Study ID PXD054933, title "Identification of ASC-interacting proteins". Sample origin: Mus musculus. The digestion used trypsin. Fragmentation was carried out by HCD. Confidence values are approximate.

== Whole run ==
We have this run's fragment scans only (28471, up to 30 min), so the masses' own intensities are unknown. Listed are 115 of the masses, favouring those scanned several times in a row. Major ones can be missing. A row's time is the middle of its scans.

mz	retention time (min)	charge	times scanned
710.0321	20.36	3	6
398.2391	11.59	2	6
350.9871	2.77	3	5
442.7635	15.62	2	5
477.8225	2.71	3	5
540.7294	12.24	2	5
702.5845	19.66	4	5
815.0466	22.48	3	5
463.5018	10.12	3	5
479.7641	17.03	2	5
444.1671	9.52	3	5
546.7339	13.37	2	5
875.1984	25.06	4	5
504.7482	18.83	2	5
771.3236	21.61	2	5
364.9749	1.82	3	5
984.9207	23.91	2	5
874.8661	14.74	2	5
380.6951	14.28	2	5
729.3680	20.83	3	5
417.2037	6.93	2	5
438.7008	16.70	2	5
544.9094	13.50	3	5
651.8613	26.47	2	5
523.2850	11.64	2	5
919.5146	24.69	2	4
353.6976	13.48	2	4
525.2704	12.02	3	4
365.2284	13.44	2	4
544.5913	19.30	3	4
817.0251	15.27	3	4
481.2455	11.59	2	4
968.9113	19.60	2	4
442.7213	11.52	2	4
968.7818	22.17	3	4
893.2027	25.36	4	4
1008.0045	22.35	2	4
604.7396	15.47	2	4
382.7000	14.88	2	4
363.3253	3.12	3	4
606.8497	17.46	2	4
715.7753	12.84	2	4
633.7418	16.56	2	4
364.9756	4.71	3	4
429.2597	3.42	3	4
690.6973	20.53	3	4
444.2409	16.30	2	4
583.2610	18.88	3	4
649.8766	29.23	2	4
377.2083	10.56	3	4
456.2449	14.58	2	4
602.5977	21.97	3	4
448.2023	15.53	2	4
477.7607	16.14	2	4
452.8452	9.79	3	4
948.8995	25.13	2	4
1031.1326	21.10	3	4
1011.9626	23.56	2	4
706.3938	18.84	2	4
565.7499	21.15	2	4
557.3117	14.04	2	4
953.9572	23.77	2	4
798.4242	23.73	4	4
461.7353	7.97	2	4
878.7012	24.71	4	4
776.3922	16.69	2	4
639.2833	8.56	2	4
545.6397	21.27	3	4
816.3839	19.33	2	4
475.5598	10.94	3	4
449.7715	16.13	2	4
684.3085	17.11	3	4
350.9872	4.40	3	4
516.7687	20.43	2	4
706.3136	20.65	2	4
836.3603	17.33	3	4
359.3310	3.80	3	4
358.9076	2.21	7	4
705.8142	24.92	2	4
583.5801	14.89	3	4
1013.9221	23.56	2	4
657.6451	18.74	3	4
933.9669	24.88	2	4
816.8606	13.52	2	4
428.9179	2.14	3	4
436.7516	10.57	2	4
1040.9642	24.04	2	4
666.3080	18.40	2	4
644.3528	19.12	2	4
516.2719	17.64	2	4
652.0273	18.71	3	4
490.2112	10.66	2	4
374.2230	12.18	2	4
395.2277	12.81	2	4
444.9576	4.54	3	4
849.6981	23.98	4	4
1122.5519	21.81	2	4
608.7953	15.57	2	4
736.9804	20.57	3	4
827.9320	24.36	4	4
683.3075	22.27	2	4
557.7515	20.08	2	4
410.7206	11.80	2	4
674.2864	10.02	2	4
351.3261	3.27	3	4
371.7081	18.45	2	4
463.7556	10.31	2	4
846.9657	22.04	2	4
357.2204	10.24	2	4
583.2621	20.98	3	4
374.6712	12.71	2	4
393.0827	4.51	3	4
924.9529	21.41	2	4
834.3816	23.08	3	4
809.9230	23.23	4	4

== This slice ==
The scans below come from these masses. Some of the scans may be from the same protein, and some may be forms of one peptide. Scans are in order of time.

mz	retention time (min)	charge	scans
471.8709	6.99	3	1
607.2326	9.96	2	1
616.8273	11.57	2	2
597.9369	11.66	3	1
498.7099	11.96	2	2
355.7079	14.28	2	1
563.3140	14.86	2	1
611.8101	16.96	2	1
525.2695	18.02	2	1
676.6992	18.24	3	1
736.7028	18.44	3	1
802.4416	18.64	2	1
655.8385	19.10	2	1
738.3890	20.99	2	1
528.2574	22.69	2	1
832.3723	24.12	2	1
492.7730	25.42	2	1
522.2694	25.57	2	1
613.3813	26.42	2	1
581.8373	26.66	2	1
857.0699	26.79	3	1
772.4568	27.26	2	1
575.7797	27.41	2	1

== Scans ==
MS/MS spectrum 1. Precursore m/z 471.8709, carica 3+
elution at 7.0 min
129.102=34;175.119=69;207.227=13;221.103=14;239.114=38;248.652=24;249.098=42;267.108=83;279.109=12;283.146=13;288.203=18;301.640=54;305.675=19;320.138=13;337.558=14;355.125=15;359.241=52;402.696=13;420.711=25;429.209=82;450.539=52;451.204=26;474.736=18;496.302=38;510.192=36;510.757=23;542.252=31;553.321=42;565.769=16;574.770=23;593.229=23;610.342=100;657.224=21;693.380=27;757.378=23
Fragment annotation:
175.119: y1+ +R
288.203: y2+ +I
359.241: y3+ +A
496.302: y4+ +H
248.652: y4++
553.321: y5+ +G
610.342: y6+ +G
305.675: y6++
757.378: y7+ +M[+15.9949]
267.108: b2+ +HE
510.192: b5+ +AGD
657.224: b6+ +M[+15.9949]
693.380: y7-CH4SO+
249.098: b2-H2O+
320.138: b3-H2O+
593.229: b6-CH4SO+
239.114: a2+
450.539: parent-CH4SO+++
Top candidate: HEAGDM[+15.9949]M[+15.9949]GGHAIR [near certain, 99%]
Protein: Cathepsin B (Ctsb, P10605)

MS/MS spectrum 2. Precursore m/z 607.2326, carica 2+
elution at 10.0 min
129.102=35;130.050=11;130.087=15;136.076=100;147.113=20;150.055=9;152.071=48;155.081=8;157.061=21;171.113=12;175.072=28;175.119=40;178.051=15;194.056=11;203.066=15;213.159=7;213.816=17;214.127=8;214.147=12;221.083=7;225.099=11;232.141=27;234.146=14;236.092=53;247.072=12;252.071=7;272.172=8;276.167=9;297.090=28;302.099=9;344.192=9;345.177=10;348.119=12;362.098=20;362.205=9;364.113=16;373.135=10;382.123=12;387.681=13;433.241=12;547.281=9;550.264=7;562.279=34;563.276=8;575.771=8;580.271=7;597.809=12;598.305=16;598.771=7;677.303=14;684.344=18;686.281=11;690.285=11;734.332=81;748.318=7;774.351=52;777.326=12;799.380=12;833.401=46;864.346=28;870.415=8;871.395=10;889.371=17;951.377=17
Fragment annotation:
175.119: y1+ +R
562.279: y4+ +SYH
677.303: y5+ +D
774.351: y6+ +P
387.681: y6++
889.371: y7+ +D
297.090: a2+
136.076: imm Y
Top candidate: YC[+58.0055]DPDSYHR [very likely, 90%]
Protein: Splicing factor U2AF 65 kDa subunit (U2af2, P26369)

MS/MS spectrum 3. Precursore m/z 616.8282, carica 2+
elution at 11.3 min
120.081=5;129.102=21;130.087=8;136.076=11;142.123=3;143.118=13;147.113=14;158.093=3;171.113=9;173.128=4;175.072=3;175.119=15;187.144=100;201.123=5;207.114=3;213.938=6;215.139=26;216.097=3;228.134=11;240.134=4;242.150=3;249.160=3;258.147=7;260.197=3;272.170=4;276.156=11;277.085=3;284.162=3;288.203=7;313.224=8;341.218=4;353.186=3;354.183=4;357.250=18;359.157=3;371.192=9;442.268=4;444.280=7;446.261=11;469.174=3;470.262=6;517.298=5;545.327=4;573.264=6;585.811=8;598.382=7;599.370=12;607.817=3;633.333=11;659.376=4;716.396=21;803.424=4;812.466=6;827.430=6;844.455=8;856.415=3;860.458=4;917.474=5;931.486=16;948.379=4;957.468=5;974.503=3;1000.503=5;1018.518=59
Fragment annotation:
147.113: y1+ +K
260.197: y2+ +L
357.250: y3+ +P
444.280: y4+ +S
545.327: y5+ +T
659.376: y6+ +N
716.396: y7+ +G
844.455: y8+ +Q
931.486: y9+ +S
1018.518: y10+ +S
215.139: b2+ +TL
129.102: y1-H2O+
130.087: y1-NH3+
827.430: y8-NH3+
1000.503: y10-H2O+
284.162: b3-H2O+
371.192: b4-H2O+
187.144: a2+
607.817: parent-H2O++
173.128: internal LS-CO
175.072: internal SS
201.123: internal LS
216.097: internal SQ
Top candidate: TLSSQGNTSPLK [near certain, 99%]
Protein: Leupaxin (Lpxn, Q99N69)

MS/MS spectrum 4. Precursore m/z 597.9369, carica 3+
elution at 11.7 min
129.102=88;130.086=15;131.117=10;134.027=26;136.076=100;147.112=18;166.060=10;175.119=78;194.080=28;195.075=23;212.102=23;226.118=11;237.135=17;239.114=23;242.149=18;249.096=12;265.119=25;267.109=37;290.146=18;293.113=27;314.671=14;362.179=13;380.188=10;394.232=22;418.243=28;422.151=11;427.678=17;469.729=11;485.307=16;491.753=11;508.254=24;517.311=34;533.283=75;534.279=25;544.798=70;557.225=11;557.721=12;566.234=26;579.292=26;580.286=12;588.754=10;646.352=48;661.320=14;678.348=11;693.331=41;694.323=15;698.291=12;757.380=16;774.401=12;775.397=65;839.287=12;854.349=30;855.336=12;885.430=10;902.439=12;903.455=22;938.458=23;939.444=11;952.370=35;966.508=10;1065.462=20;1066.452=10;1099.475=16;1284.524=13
Fragment annotation:
175.119: y1+ +R
290.146: y2+ +D
418.243: y3+ +K
517.311: y4+ +V
646.352: y5+ +E
775.397: y6+ +E
938.458: y7+ +Y
469.729: y7++
1099.475: y8+ +C[+58.0055]
267.109: b2+ +HE
508.254: b4+ +LQ
579.292: b5+ +A
693.331: b6+ +N
854.349: b7+ +C[+58.0055]
427.678: b7++
314.671: y5-H2O++
757.380: y6-H2O+
698.291: y11-NH3++
249.096: b2-H2O+
362.179: b3-H2O+
239.114: a2+
242.149: internal LQ
265.119: internal YE-CO
293.113: internal YE
136.076: imm Y
Top candidate: HELQANC[+58.0055]YEEVKDR [very likely, 90%]
Protein: Cofilin-1 (Cfl1, P18760)

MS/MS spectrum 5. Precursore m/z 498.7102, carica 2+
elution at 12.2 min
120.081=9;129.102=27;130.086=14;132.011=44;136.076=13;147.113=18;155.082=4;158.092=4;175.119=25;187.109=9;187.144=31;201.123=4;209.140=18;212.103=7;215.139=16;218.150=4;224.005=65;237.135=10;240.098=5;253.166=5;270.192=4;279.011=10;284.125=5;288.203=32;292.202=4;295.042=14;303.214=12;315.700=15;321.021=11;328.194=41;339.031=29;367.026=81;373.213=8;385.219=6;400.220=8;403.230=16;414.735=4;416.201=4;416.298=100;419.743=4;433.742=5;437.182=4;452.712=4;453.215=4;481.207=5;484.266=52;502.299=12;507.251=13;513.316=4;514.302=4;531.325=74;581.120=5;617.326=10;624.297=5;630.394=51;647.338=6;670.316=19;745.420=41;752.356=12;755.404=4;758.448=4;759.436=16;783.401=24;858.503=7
Fragment annotation: no ion series assigned
Top candidate: unknown

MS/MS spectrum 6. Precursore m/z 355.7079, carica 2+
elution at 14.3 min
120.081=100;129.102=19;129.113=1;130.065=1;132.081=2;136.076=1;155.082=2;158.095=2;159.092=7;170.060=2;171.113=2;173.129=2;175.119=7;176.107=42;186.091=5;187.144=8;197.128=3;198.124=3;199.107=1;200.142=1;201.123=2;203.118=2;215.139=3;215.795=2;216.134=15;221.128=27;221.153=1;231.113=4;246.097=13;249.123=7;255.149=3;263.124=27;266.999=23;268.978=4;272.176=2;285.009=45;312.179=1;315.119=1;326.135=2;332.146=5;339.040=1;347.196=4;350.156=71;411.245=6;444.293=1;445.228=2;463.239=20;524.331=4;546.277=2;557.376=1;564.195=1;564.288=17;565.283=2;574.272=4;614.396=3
Fragment annotation: no ion series assigned
Top candidate: no reliable match

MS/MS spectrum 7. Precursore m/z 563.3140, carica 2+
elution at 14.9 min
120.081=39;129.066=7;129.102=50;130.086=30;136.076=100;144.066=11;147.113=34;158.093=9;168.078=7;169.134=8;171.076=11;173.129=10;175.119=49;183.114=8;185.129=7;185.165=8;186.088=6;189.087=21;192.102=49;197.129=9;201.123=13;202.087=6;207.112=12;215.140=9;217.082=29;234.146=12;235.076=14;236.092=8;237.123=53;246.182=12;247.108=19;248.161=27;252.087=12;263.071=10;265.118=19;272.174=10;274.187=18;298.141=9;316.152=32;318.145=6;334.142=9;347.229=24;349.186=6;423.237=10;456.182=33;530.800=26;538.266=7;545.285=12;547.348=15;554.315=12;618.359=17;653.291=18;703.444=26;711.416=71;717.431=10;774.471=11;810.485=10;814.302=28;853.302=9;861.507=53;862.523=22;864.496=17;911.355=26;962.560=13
Fragment annotation:
147.113: y1+ +K
246.182: y2+ +V
347.229: y3+ +T
547.348: y5+ +SI
703.444: y7+ +GV
774.471: y8+ +A
861.507: y9+ +S
962.560: y10+ +T
265.118: b2+ +YT
129.102: y1-H2O+
130.086: y1-NH3+
247.108: b2-H2O+
334.142: b3-H2O+
237.123: a2+
554.315: parent-H2O++
136.076: imm Y
Top candidate: YTSAGVSITVK [near certain, 99%]
Protein: High affinity immunoglobulin gamma Fc receptor I (Fcgr1, P26151)

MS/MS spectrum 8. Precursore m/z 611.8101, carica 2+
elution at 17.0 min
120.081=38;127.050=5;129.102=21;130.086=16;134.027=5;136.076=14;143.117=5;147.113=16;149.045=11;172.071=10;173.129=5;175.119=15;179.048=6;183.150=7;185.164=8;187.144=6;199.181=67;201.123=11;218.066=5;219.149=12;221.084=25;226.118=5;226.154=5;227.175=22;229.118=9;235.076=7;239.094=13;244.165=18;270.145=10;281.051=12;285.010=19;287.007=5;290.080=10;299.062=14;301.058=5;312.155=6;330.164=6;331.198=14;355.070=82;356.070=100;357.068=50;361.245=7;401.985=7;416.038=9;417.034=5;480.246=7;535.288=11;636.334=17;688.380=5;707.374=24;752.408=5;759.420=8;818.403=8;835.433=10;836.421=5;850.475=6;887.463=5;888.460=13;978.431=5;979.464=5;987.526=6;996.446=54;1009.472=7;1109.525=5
Fragment annotation:
147.113: y1+ +K
244.165: y2+ +P
331.198: y3+ +S
535.288: y5+ +GF
636.334: y6+ +T
707.374: y7+ +A
835.433: y8+ +Q
996.446: y9+ +C[+58.0055]
1109.525: y10+ +I
227.175: b2+ +LI
979.464: b9+
129.102: y1-H2O+
130.086: y1-NH3+
226.154: y2-H2O+
818.403: y8-NH3+
978.431: y9-H2O+
199.181: a2+
120.081: imm F
Top candidate: LIC[+58.0055]QATGFSPK [very likely, 90%]

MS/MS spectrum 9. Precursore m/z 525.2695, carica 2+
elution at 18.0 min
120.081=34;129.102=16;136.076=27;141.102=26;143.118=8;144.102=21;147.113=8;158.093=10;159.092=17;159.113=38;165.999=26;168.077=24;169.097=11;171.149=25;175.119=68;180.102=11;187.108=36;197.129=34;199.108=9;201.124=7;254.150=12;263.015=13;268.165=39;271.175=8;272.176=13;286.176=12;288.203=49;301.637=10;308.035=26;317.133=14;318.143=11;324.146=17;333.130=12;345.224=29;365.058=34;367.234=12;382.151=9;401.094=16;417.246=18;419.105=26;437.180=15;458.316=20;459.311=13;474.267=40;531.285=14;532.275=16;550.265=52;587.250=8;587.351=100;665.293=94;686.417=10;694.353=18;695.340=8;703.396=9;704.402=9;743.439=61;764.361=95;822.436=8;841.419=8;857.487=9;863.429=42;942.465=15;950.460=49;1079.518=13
Fragment annotation:
175.119: y1+ +R
437.180: y3+ +TC[+58.0055]
550.265: y4+ +L
665.293: y5+ +D
764.361: y6+ +V
863.429: y7+ +V
950.460: y8+ +S
187.108: b2+ +VS
286.176: b3+ +V
158.093: y1-NH3+
324.146: y5-H2O++
169.097: b2-H2O+
268.165: b3-H2O+
367.234: b4-H2O+
159.113: a2+
Top candidate: VSVVDLTC[+58.0055]R [very likely, 90%]
Protein: Glyceraldehyde-3-phosphate dehydrogenase (Gapdh, P16858) (or a close relative)

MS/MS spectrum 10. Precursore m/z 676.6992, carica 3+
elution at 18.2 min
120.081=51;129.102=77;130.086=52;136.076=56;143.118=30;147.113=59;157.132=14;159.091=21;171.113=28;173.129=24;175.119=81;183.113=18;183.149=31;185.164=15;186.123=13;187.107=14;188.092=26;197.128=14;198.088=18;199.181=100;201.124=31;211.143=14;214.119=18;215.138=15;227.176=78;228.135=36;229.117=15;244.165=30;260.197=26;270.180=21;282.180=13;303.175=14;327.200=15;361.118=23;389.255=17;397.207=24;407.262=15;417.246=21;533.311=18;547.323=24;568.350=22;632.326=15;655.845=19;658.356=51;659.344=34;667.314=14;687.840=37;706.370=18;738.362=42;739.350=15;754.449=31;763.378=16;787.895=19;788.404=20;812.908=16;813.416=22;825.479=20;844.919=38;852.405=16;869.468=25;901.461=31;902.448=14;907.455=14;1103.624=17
Fragment annotation:
147.113: y1+ +K
687.840: y12++
738.362: y13++ +T
787.895: y14++ +V
844.919: y15++ +N
901.461: y16++ +L
227.176: b2+ +LL
129.102: y1-H2O+
130.086: y1-NH3+
199.181: a2+
327.200: internal LNV
788.404: y14++ M+1
Top candidate: LLLNVTPTVRPDADQM[+15.9949]TK [long shot, 35%]
Protein: SCY1-like protein 2 (Scyl2, Q8CFE4), if the peptide is right

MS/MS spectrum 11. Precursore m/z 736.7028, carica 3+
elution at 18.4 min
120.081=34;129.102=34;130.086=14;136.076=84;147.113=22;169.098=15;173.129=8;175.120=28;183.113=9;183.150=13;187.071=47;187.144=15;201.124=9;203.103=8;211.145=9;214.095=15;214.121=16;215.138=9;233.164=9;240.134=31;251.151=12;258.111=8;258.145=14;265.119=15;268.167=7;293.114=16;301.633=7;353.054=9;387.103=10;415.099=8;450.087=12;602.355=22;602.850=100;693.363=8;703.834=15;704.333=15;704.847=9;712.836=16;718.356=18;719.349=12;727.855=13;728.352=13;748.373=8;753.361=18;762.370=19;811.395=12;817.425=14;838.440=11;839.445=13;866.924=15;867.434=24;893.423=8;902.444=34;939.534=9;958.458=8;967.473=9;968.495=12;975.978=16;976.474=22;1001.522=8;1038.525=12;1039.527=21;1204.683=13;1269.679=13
Fragment annotation:
147.113: y1+ +K
693.363: y12++
866.924: y15++ +C[+58.0055]SV
902.444: y16++ +A
975.978: y17++ +F
258.145: b3+ +GSL
129.102: y1-H2O+
130.086: y1-NH3+
967.473: y17-NH3++
240.134: b3-H2O+
120.081: imm F
976.474: y17++ M+1
Top candidate: GSLFAC[+58.0055]SVVHEGLHNHLTTK [very likely, 90%]
Protein: Ig-like domain-containing protein (Q9D8L4)

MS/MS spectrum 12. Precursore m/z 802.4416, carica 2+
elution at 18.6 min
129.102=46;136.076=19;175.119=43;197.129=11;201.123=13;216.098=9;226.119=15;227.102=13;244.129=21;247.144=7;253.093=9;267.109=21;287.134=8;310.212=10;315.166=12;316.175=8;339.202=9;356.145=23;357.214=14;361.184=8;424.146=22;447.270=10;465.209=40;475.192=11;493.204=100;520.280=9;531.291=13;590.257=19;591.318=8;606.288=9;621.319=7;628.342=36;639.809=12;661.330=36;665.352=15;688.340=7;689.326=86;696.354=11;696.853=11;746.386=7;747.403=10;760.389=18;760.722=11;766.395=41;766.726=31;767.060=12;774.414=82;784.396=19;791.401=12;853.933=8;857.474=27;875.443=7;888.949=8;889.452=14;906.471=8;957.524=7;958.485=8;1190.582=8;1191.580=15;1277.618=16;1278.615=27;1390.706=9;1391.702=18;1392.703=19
Fragment annotation:
857.474: y8+
747.403: b6+
957.524: b8+ +PL
129.102: y1-H2O+
315.166: y3-NH3+
591.318: y11-NH3++
628.342: b11-NH3++
136.076: imm Y
Top candidate: KYNLEVPLVSEQGK [toss-up, 60%]; else PAFESRLRGQSVTR [long shot, 10%]
Another sequence also explains some of the peaks.
Protein: High affinity immunoglobulin gamma Fc receptor I (Fcgr1, P26151), if the peptide is right

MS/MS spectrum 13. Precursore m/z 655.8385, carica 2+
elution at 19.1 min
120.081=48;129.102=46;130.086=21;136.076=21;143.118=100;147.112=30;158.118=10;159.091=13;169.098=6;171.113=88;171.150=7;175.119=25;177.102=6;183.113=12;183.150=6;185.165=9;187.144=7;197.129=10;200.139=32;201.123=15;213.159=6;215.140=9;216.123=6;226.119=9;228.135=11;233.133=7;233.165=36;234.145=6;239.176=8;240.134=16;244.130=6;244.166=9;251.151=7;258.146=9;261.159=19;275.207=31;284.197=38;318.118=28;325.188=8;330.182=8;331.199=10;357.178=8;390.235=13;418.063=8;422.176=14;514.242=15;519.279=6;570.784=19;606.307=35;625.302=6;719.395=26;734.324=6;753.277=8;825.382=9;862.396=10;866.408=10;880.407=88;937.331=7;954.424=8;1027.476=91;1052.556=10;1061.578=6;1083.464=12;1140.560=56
Fragment annotation:
147.112: y1+ +K
275.207: y2+ +K
390.235: y3+ +D
519.279: y4+ +E
606.307: y5+ +S
719.395: y6+ +L
880.407: y7+ +C[+58.0055]
1027.476: y8+ +F
514.242: y8++
1140.560: y9+ +L
570.784: y9++
171.113: b2+ +AV
284.197: b3+ +L
129.102: y1-H2O+
130.086: y1-NH3+
862.396: y7-H2O+
143.118: a2+
183.113: internal LS-H2O
185.165: internal VL-CO
201.123: internal LS
213.159: internal VL
233.165: internal LF-CO
244.130: internal DK
261.159: internal LF
422.176: internal LFC[+58.0055]
120.081: imm F
Top candidate: AVLFC[+58.0055]LSEDKK [very likely, 90%]
Protein: Cofilin-1 (Cfl1, P18760)

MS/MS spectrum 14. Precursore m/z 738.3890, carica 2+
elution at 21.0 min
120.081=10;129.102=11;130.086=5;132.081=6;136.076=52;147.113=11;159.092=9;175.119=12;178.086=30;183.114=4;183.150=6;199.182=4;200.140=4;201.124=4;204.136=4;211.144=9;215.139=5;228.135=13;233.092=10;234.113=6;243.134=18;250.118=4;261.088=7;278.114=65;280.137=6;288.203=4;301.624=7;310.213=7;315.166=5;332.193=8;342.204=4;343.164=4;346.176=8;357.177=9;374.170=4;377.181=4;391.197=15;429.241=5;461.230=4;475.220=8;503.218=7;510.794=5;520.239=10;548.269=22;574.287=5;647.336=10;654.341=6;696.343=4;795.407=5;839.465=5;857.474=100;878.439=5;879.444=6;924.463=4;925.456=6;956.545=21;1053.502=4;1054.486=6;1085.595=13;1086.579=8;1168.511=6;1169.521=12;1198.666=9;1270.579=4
Fragment annotation:
147.113: y1+ +K
204.136: y2+ +G
332.193: y3+ +Q
461.230: y4+ +E
548.269: y5+ +S
647.336: y6+ +V
857.474: y8+ +PL
429.241: y8++
956.545: y9+ +V
1085.595: y10+ +E
1198.666: y11+ +L
278.114: b2+ +YN
391.197: b3+ +L
520.239: b4+ +E
129.102: y1-H2O+
130.086: y1-NH3+
315.166: y3-NH3+
839.465: y8-H2O+
261.088: b2-NH3+
374.170: b3-NH3+
503.218: b4-NH3+
250.118: a2+
183.150: internal PL-CO
200.140: internal NL-CO
211.144: internal PL
215.139: internal LE-CO
228.135: internal NL
243.134: internal LE
310.213: internal VPL
342.204: internal LEV
357.177: internal NLE
136.076: imm Y
Top candidate: YNLEVPLVSEQGK [near certain, 99%]
Protein: High affinity immunoglobulin gamma Fc receptor I (Fcgr1, P26151)

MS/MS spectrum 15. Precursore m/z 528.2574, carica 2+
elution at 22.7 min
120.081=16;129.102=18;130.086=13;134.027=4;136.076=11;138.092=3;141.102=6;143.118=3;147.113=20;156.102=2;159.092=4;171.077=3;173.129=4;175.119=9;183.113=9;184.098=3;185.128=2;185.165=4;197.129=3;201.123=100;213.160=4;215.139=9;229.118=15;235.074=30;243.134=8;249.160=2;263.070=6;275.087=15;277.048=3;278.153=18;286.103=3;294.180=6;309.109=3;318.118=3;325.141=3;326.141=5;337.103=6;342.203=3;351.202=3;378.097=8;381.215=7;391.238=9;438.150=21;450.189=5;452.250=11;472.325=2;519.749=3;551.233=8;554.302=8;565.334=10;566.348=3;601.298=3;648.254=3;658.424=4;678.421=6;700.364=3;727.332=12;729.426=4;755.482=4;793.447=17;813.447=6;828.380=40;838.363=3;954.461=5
Fragment annotation:
147.113: y1+ +K
294.180: y2+ +F
381.215: y3+ +S
452.250: y4+ +A
565.334: y5+ +L
678.421: y6+ +L
793.447: y7+ +D
954.461: y8+ +C[+58.0055]
263.070: b2+ +TC[+58.0055]
378.097: b3+ +D
129.102: y1-H2O+
130.086: y1-NH3+
235.074: a2+
519.749: parent-NH3++
342.203: internal DLL
120.081: imm F
Top candidate: TC[+58.0055]DLLASFK [very likely, 90%]
Protein: Serpin B6 (Serpinb6, Q60854)

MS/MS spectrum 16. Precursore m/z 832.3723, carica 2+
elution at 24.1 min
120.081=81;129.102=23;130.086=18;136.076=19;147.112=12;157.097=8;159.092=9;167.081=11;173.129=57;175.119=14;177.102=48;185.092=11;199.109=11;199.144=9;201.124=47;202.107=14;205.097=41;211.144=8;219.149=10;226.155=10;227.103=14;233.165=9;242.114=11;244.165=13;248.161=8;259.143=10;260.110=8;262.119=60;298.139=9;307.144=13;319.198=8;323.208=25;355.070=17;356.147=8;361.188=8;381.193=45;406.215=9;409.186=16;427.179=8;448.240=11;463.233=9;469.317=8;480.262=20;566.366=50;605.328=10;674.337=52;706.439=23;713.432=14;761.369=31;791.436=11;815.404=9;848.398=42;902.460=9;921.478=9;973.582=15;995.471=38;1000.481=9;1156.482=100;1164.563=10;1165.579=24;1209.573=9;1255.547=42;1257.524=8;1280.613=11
Fragment annotation:
147.112: y1+ +K
248.161: y2+ +T
319.198: y3+ +A
448.240: y4+ +E
674.337: y6+ +PE
761.369: y7+ +S
381.193: y7++
848.398: y8+ +S
995.471: y9+ +F
1156.482: y10+ +C[+58.0055]
1255.547: y11+ +V
205.097: b2+ +GF
262.119: b3+ +G
409.186: b4+ +F
129.102: y1-H2O+
130.086: y1-NH3+
177.102: a2+
157.097: internal SP-CO
167.081: internal SP-H2O
185.092: internal SP
199.109: internal PE-CO
227.103: internal PE
356.147: internal PEE
120.081: imm F
Top candidate: GFGFVC[+58.0055]FSSPEEATK [very likely, 90%]
Protein: Polyadenylate-binding protein 1 (Pabpc1, P29341) (or a close relative)

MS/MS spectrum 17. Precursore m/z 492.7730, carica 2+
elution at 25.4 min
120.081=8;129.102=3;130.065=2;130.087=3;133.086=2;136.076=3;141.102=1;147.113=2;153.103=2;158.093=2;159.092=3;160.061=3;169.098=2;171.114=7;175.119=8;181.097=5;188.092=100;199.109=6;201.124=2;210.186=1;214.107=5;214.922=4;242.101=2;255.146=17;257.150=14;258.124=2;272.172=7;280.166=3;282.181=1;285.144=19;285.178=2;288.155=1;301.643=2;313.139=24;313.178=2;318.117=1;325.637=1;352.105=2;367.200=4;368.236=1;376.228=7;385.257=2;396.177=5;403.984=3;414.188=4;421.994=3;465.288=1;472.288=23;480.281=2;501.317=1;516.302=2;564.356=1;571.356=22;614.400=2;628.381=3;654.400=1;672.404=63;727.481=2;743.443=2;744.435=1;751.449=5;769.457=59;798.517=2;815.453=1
Fragment annotation: no ion series assigned
Top candidate: unidentified

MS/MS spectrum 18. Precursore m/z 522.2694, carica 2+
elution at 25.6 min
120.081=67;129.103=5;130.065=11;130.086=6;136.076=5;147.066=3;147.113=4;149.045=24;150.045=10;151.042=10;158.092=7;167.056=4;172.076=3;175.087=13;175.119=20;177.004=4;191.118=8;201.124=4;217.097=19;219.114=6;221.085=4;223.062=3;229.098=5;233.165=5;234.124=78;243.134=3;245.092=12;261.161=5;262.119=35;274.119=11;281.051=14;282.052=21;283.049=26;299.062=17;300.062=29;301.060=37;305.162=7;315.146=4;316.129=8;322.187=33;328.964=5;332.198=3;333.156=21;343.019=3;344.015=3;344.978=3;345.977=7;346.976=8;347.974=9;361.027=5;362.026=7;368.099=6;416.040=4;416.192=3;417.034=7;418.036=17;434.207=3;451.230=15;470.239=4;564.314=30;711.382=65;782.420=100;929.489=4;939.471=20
Fragment annotation:
175.119: y1+ +R
322.187: y2+ +F
451.230: y3+ +E
564.314: y4+ +L
711.382: y5+ +F
782.420: y6+ +A
929.489: y7+ +F
262.119: b2+ +NF
333.156: b3+ +A
158.092: y1-NH3+
434.207: y3-NH3+
245.092: b2-NH3+
315.146: b3-H2O+
316.129: b3-NH3+
234.124: a2+
305.162: a3+
191.118: internal FA-CO
219.114: internal FA
233.165: internal FL-CO
243.134: internal LE
261.161: internal FL
332.198: internal AFL
120.081: imm F
Top candidate: NFAFLEFR [near certain, 99%]
Protein: Splicing factor U2AF 65 kDa subunit (U2af2, P26369)

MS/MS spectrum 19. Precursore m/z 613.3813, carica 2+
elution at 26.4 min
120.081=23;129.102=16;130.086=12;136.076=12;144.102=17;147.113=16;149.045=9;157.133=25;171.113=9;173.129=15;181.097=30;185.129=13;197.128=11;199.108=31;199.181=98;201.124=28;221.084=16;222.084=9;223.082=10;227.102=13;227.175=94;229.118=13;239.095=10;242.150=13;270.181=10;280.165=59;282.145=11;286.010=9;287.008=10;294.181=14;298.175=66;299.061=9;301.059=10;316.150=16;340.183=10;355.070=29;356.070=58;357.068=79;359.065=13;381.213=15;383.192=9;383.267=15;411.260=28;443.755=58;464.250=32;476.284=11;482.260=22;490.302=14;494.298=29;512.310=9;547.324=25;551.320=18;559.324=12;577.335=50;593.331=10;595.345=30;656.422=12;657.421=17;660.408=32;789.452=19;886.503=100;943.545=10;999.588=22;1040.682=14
Fragment annotation:
147.113: y1+ +K
294.181: y2+ +F
490.302: y4+ +PV
547.324: y5+ +G
660.408: y6+ +L
789.452: y7+ +E
886.503: y8+ +P
443.755: y8++
999.588: y9+ +L
227.175: b2+ +LI
129.102: y1-H2O+
130.086: y1-NH3+
199.181: a2+
593.331: internal PELGPV
120.081: imm F
Top candidate: LILPELGPVFK [near certain, 99%]
Protein: SCY1-like protein 2 (Scyl2, Q8CFE4)

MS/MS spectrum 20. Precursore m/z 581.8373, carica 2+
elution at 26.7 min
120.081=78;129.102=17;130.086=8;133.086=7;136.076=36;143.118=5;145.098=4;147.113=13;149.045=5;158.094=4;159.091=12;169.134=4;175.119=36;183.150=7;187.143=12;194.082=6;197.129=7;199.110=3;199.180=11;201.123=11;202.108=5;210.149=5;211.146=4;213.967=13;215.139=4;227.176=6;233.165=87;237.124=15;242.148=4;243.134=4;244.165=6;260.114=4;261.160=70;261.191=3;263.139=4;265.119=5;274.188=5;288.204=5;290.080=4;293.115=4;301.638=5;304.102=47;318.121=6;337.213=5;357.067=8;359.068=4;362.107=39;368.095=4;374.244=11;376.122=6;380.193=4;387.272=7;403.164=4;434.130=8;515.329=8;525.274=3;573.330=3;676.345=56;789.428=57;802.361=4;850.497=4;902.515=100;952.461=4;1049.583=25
Fragment annotation:
175.119: y1+ +R
274.188: y2+ +V
387.272: y3+ +I
515.329: y4+ +Q
676.345: y5+ +C[+58.0055]
789.428: y6+ +I
902.515: y7+ +L
1049.583: y8+ +F
261.160: b2+ +IF
374.244: b3+ +L
158.094: y1-NH3+
233.165: a2+
573.330: parent-NH3++
199.180: internal LI-CO
227.176: internal LI
242.148: internal QI
290.080: internal C[+58.0055]Q
403.164: internal IC[+58.0055]Q
120.081: imm F
Top candidate: IFLIC[+58.0055]QIVR [very likely, 90%]
Protein: Dedicator of cytokinesis protein 2 (Dock2, Q8C3J5)

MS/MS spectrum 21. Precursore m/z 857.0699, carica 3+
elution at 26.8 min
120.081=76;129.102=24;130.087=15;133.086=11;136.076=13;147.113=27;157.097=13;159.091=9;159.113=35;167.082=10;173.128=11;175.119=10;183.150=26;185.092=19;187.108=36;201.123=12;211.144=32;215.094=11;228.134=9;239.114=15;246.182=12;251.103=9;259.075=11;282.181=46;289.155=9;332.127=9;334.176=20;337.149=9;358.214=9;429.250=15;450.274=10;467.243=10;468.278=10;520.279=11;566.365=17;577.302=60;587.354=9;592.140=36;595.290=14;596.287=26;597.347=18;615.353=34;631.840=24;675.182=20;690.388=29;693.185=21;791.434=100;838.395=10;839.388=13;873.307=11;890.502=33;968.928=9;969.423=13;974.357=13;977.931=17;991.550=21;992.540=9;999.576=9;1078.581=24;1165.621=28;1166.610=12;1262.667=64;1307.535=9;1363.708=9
Fragment annotation:
147.113: y1+ +K
246.182: y2+ +V
520.279: y4+ +C[+58.0055]L
577.302: y5+ +G
289.155: y5++
690.388: y6+ +L
791.434: y7+ +T
890.502: y8+ +V
991.550: y9+ +T
1078.581: y10+ +S
1165.621: y11+ +S
1262.667: y12+ +P
631.840: y12++
1363.708: y13+ +T
977.931: y18++
187.108: b2+ +SV
334.176: b3+ +F
615.353: b6+ +PLA
1307.535: b12+
129.102: y1-H2O+
130.087: y1-NH3+
968.928: y18-H2O++
969.423: y18-NH3++
597.347: b6-H2O+
159.113: a2+
587.354: a6+
157.097: internal PS-CO
167.082: internal PS-H2O
173.128: internal TV-CO
183.150: internal PL-CO
185.092: internal PS
201.123: internal TV
211.144: internal PL
259.075: internal PC[+58.0055]
282.181: internal PLA
332.127: internal LGC[+58.0055]
358.214: internal FPL
429.250: internal FPLA
592.140: internal PC[+58.0055]C[+58.0055]GD
693.185: internal PC[+58.0055]C[+58.0055]GDT
120.081: imm F
Top candidate: SVFPLAPC[+58.0055]C[+58.0055]GDTPSSTVTLGC[+58.0055]LVK [very likely, 90%]

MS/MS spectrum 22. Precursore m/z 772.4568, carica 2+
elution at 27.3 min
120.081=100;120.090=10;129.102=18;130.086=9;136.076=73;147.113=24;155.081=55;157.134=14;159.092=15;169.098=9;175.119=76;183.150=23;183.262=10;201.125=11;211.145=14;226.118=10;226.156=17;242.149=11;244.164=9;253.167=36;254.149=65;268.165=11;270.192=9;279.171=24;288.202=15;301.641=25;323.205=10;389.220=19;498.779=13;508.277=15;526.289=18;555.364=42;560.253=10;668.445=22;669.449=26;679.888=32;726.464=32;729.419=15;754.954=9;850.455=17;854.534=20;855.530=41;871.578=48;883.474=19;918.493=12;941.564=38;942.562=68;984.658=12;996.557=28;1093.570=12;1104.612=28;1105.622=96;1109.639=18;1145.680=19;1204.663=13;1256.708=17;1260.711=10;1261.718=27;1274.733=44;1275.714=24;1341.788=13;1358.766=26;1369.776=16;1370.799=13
Fragment annotation:
175.119: y1+ +R
288.202: y2+ +L
871.578: y7+
984.658: y8+ +L
1145.680: y9+ +C[+58.0055]
1274.733: y10+ +E
270.192: b2+ +LR
560.253: b4+ +EC[+58.0055]
883.474: b7+ +LPL
996.557: b8+ +I
498.779: b8++
1109.639: b9+ +I
1256.708: b10+ +F
1369.776: b11+ +L
253.167: b2-NH3+
1341.788: a11+
120.081: imm F
Top candidate: LREC[+58.0055]LPLIIFLR [very likely, 90%]
Protein: Small ribosomal subunit protein eS4 (Rps4x, P62702)

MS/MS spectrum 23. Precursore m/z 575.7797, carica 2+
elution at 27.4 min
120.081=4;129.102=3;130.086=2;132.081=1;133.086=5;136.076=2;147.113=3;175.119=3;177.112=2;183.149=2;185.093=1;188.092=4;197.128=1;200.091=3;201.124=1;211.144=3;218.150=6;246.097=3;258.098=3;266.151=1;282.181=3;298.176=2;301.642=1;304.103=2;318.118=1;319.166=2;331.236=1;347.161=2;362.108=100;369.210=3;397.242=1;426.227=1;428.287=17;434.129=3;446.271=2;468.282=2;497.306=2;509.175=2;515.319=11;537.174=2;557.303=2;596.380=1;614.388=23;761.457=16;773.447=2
Fragment annotation: no ion series assigned
Top candidate: none found

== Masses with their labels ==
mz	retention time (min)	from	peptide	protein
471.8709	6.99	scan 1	HEAGDM[+15.9949]M[+15.9949]GGHAIR	Ctsb
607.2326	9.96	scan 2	YC[+58.0055]DPDSYHR	U2af2
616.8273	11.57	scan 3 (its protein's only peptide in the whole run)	TLSSQGNTSPLK	Lpxn (rests on one peptide)
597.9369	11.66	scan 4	HELQANC[+58.0055]YEEVKDR	Cfl1
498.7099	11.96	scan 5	unlabelled	-
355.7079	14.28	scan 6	unlabelled	-
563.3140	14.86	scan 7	YTSAGVSITVK	Fcgr1
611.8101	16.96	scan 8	LIC[+58.0055]QATGFSPK	-
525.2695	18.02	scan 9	VSVVDLTC[+58.0055]R	Gapdh (or a close relative)
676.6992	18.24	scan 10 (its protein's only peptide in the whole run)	LLLNVTPTVRPDADQM[+15.9949]TK (only a guess)	Scyl2, if the peptide is right (rests on one peptide)
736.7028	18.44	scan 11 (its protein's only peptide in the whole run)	GSLFAC[+58.0055]SVVHEGLHNHLTTK	Ig-like domain-containing protein (Q9D8L4) (rests on one peptide)
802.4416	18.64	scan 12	KYNLEVPLVSEQGK (uncertain)	Fcgr1, if the peptide is right
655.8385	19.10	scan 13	AVLFC[+58.0055]LSEDKK	Cfl1
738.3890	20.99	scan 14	YNLEVPLVSEQGK	Fcgr1
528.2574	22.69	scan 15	TC[+58.0055]DLLASFK	Serpinb6
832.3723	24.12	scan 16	GFGFVC[+58.0055]FSSPEEATK	Pabpc1 (or a close relative)
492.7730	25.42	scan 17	unlabelled	-
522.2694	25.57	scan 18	NFAFLEFR	U2af2
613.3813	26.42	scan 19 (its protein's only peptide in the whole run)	LILPELGPVFK	Scyl2 (rests on one peptide)
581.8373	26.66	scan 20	IFLIC[+58.0055]QIVR	Dock2
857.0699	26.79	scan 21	SVFPLAPC[+58.0055]C[+58.0055]GDTPSSTVTLGC[+58.0055]LVK	-
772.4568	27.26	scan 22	LREC[+58.0055]LPLIIFLR	Rps4x
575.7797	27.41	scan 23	unlabelled	-

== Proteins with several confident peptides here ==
- Scans 2 and 18: 2 peptides of Splicing factor U2AF 65 kDa subunit (U2af2, P26369). These scans cover residues 196-203 and 463-471 of its 475 residues.
- Scans 4 and 13: 2 peptides of Cofilin-1 (Cfl1, P18760). These scans cover residues 35-45 and 133-146 of its 166 residues.
- Scans 7 and 14: 2 peptides of High affinity immunoglobulin gamma Fc receptor I (Fcgr1, P26151). These scans cover residues 185-195 and 331-343 of its 404 residues. Scan 12 may belong here too.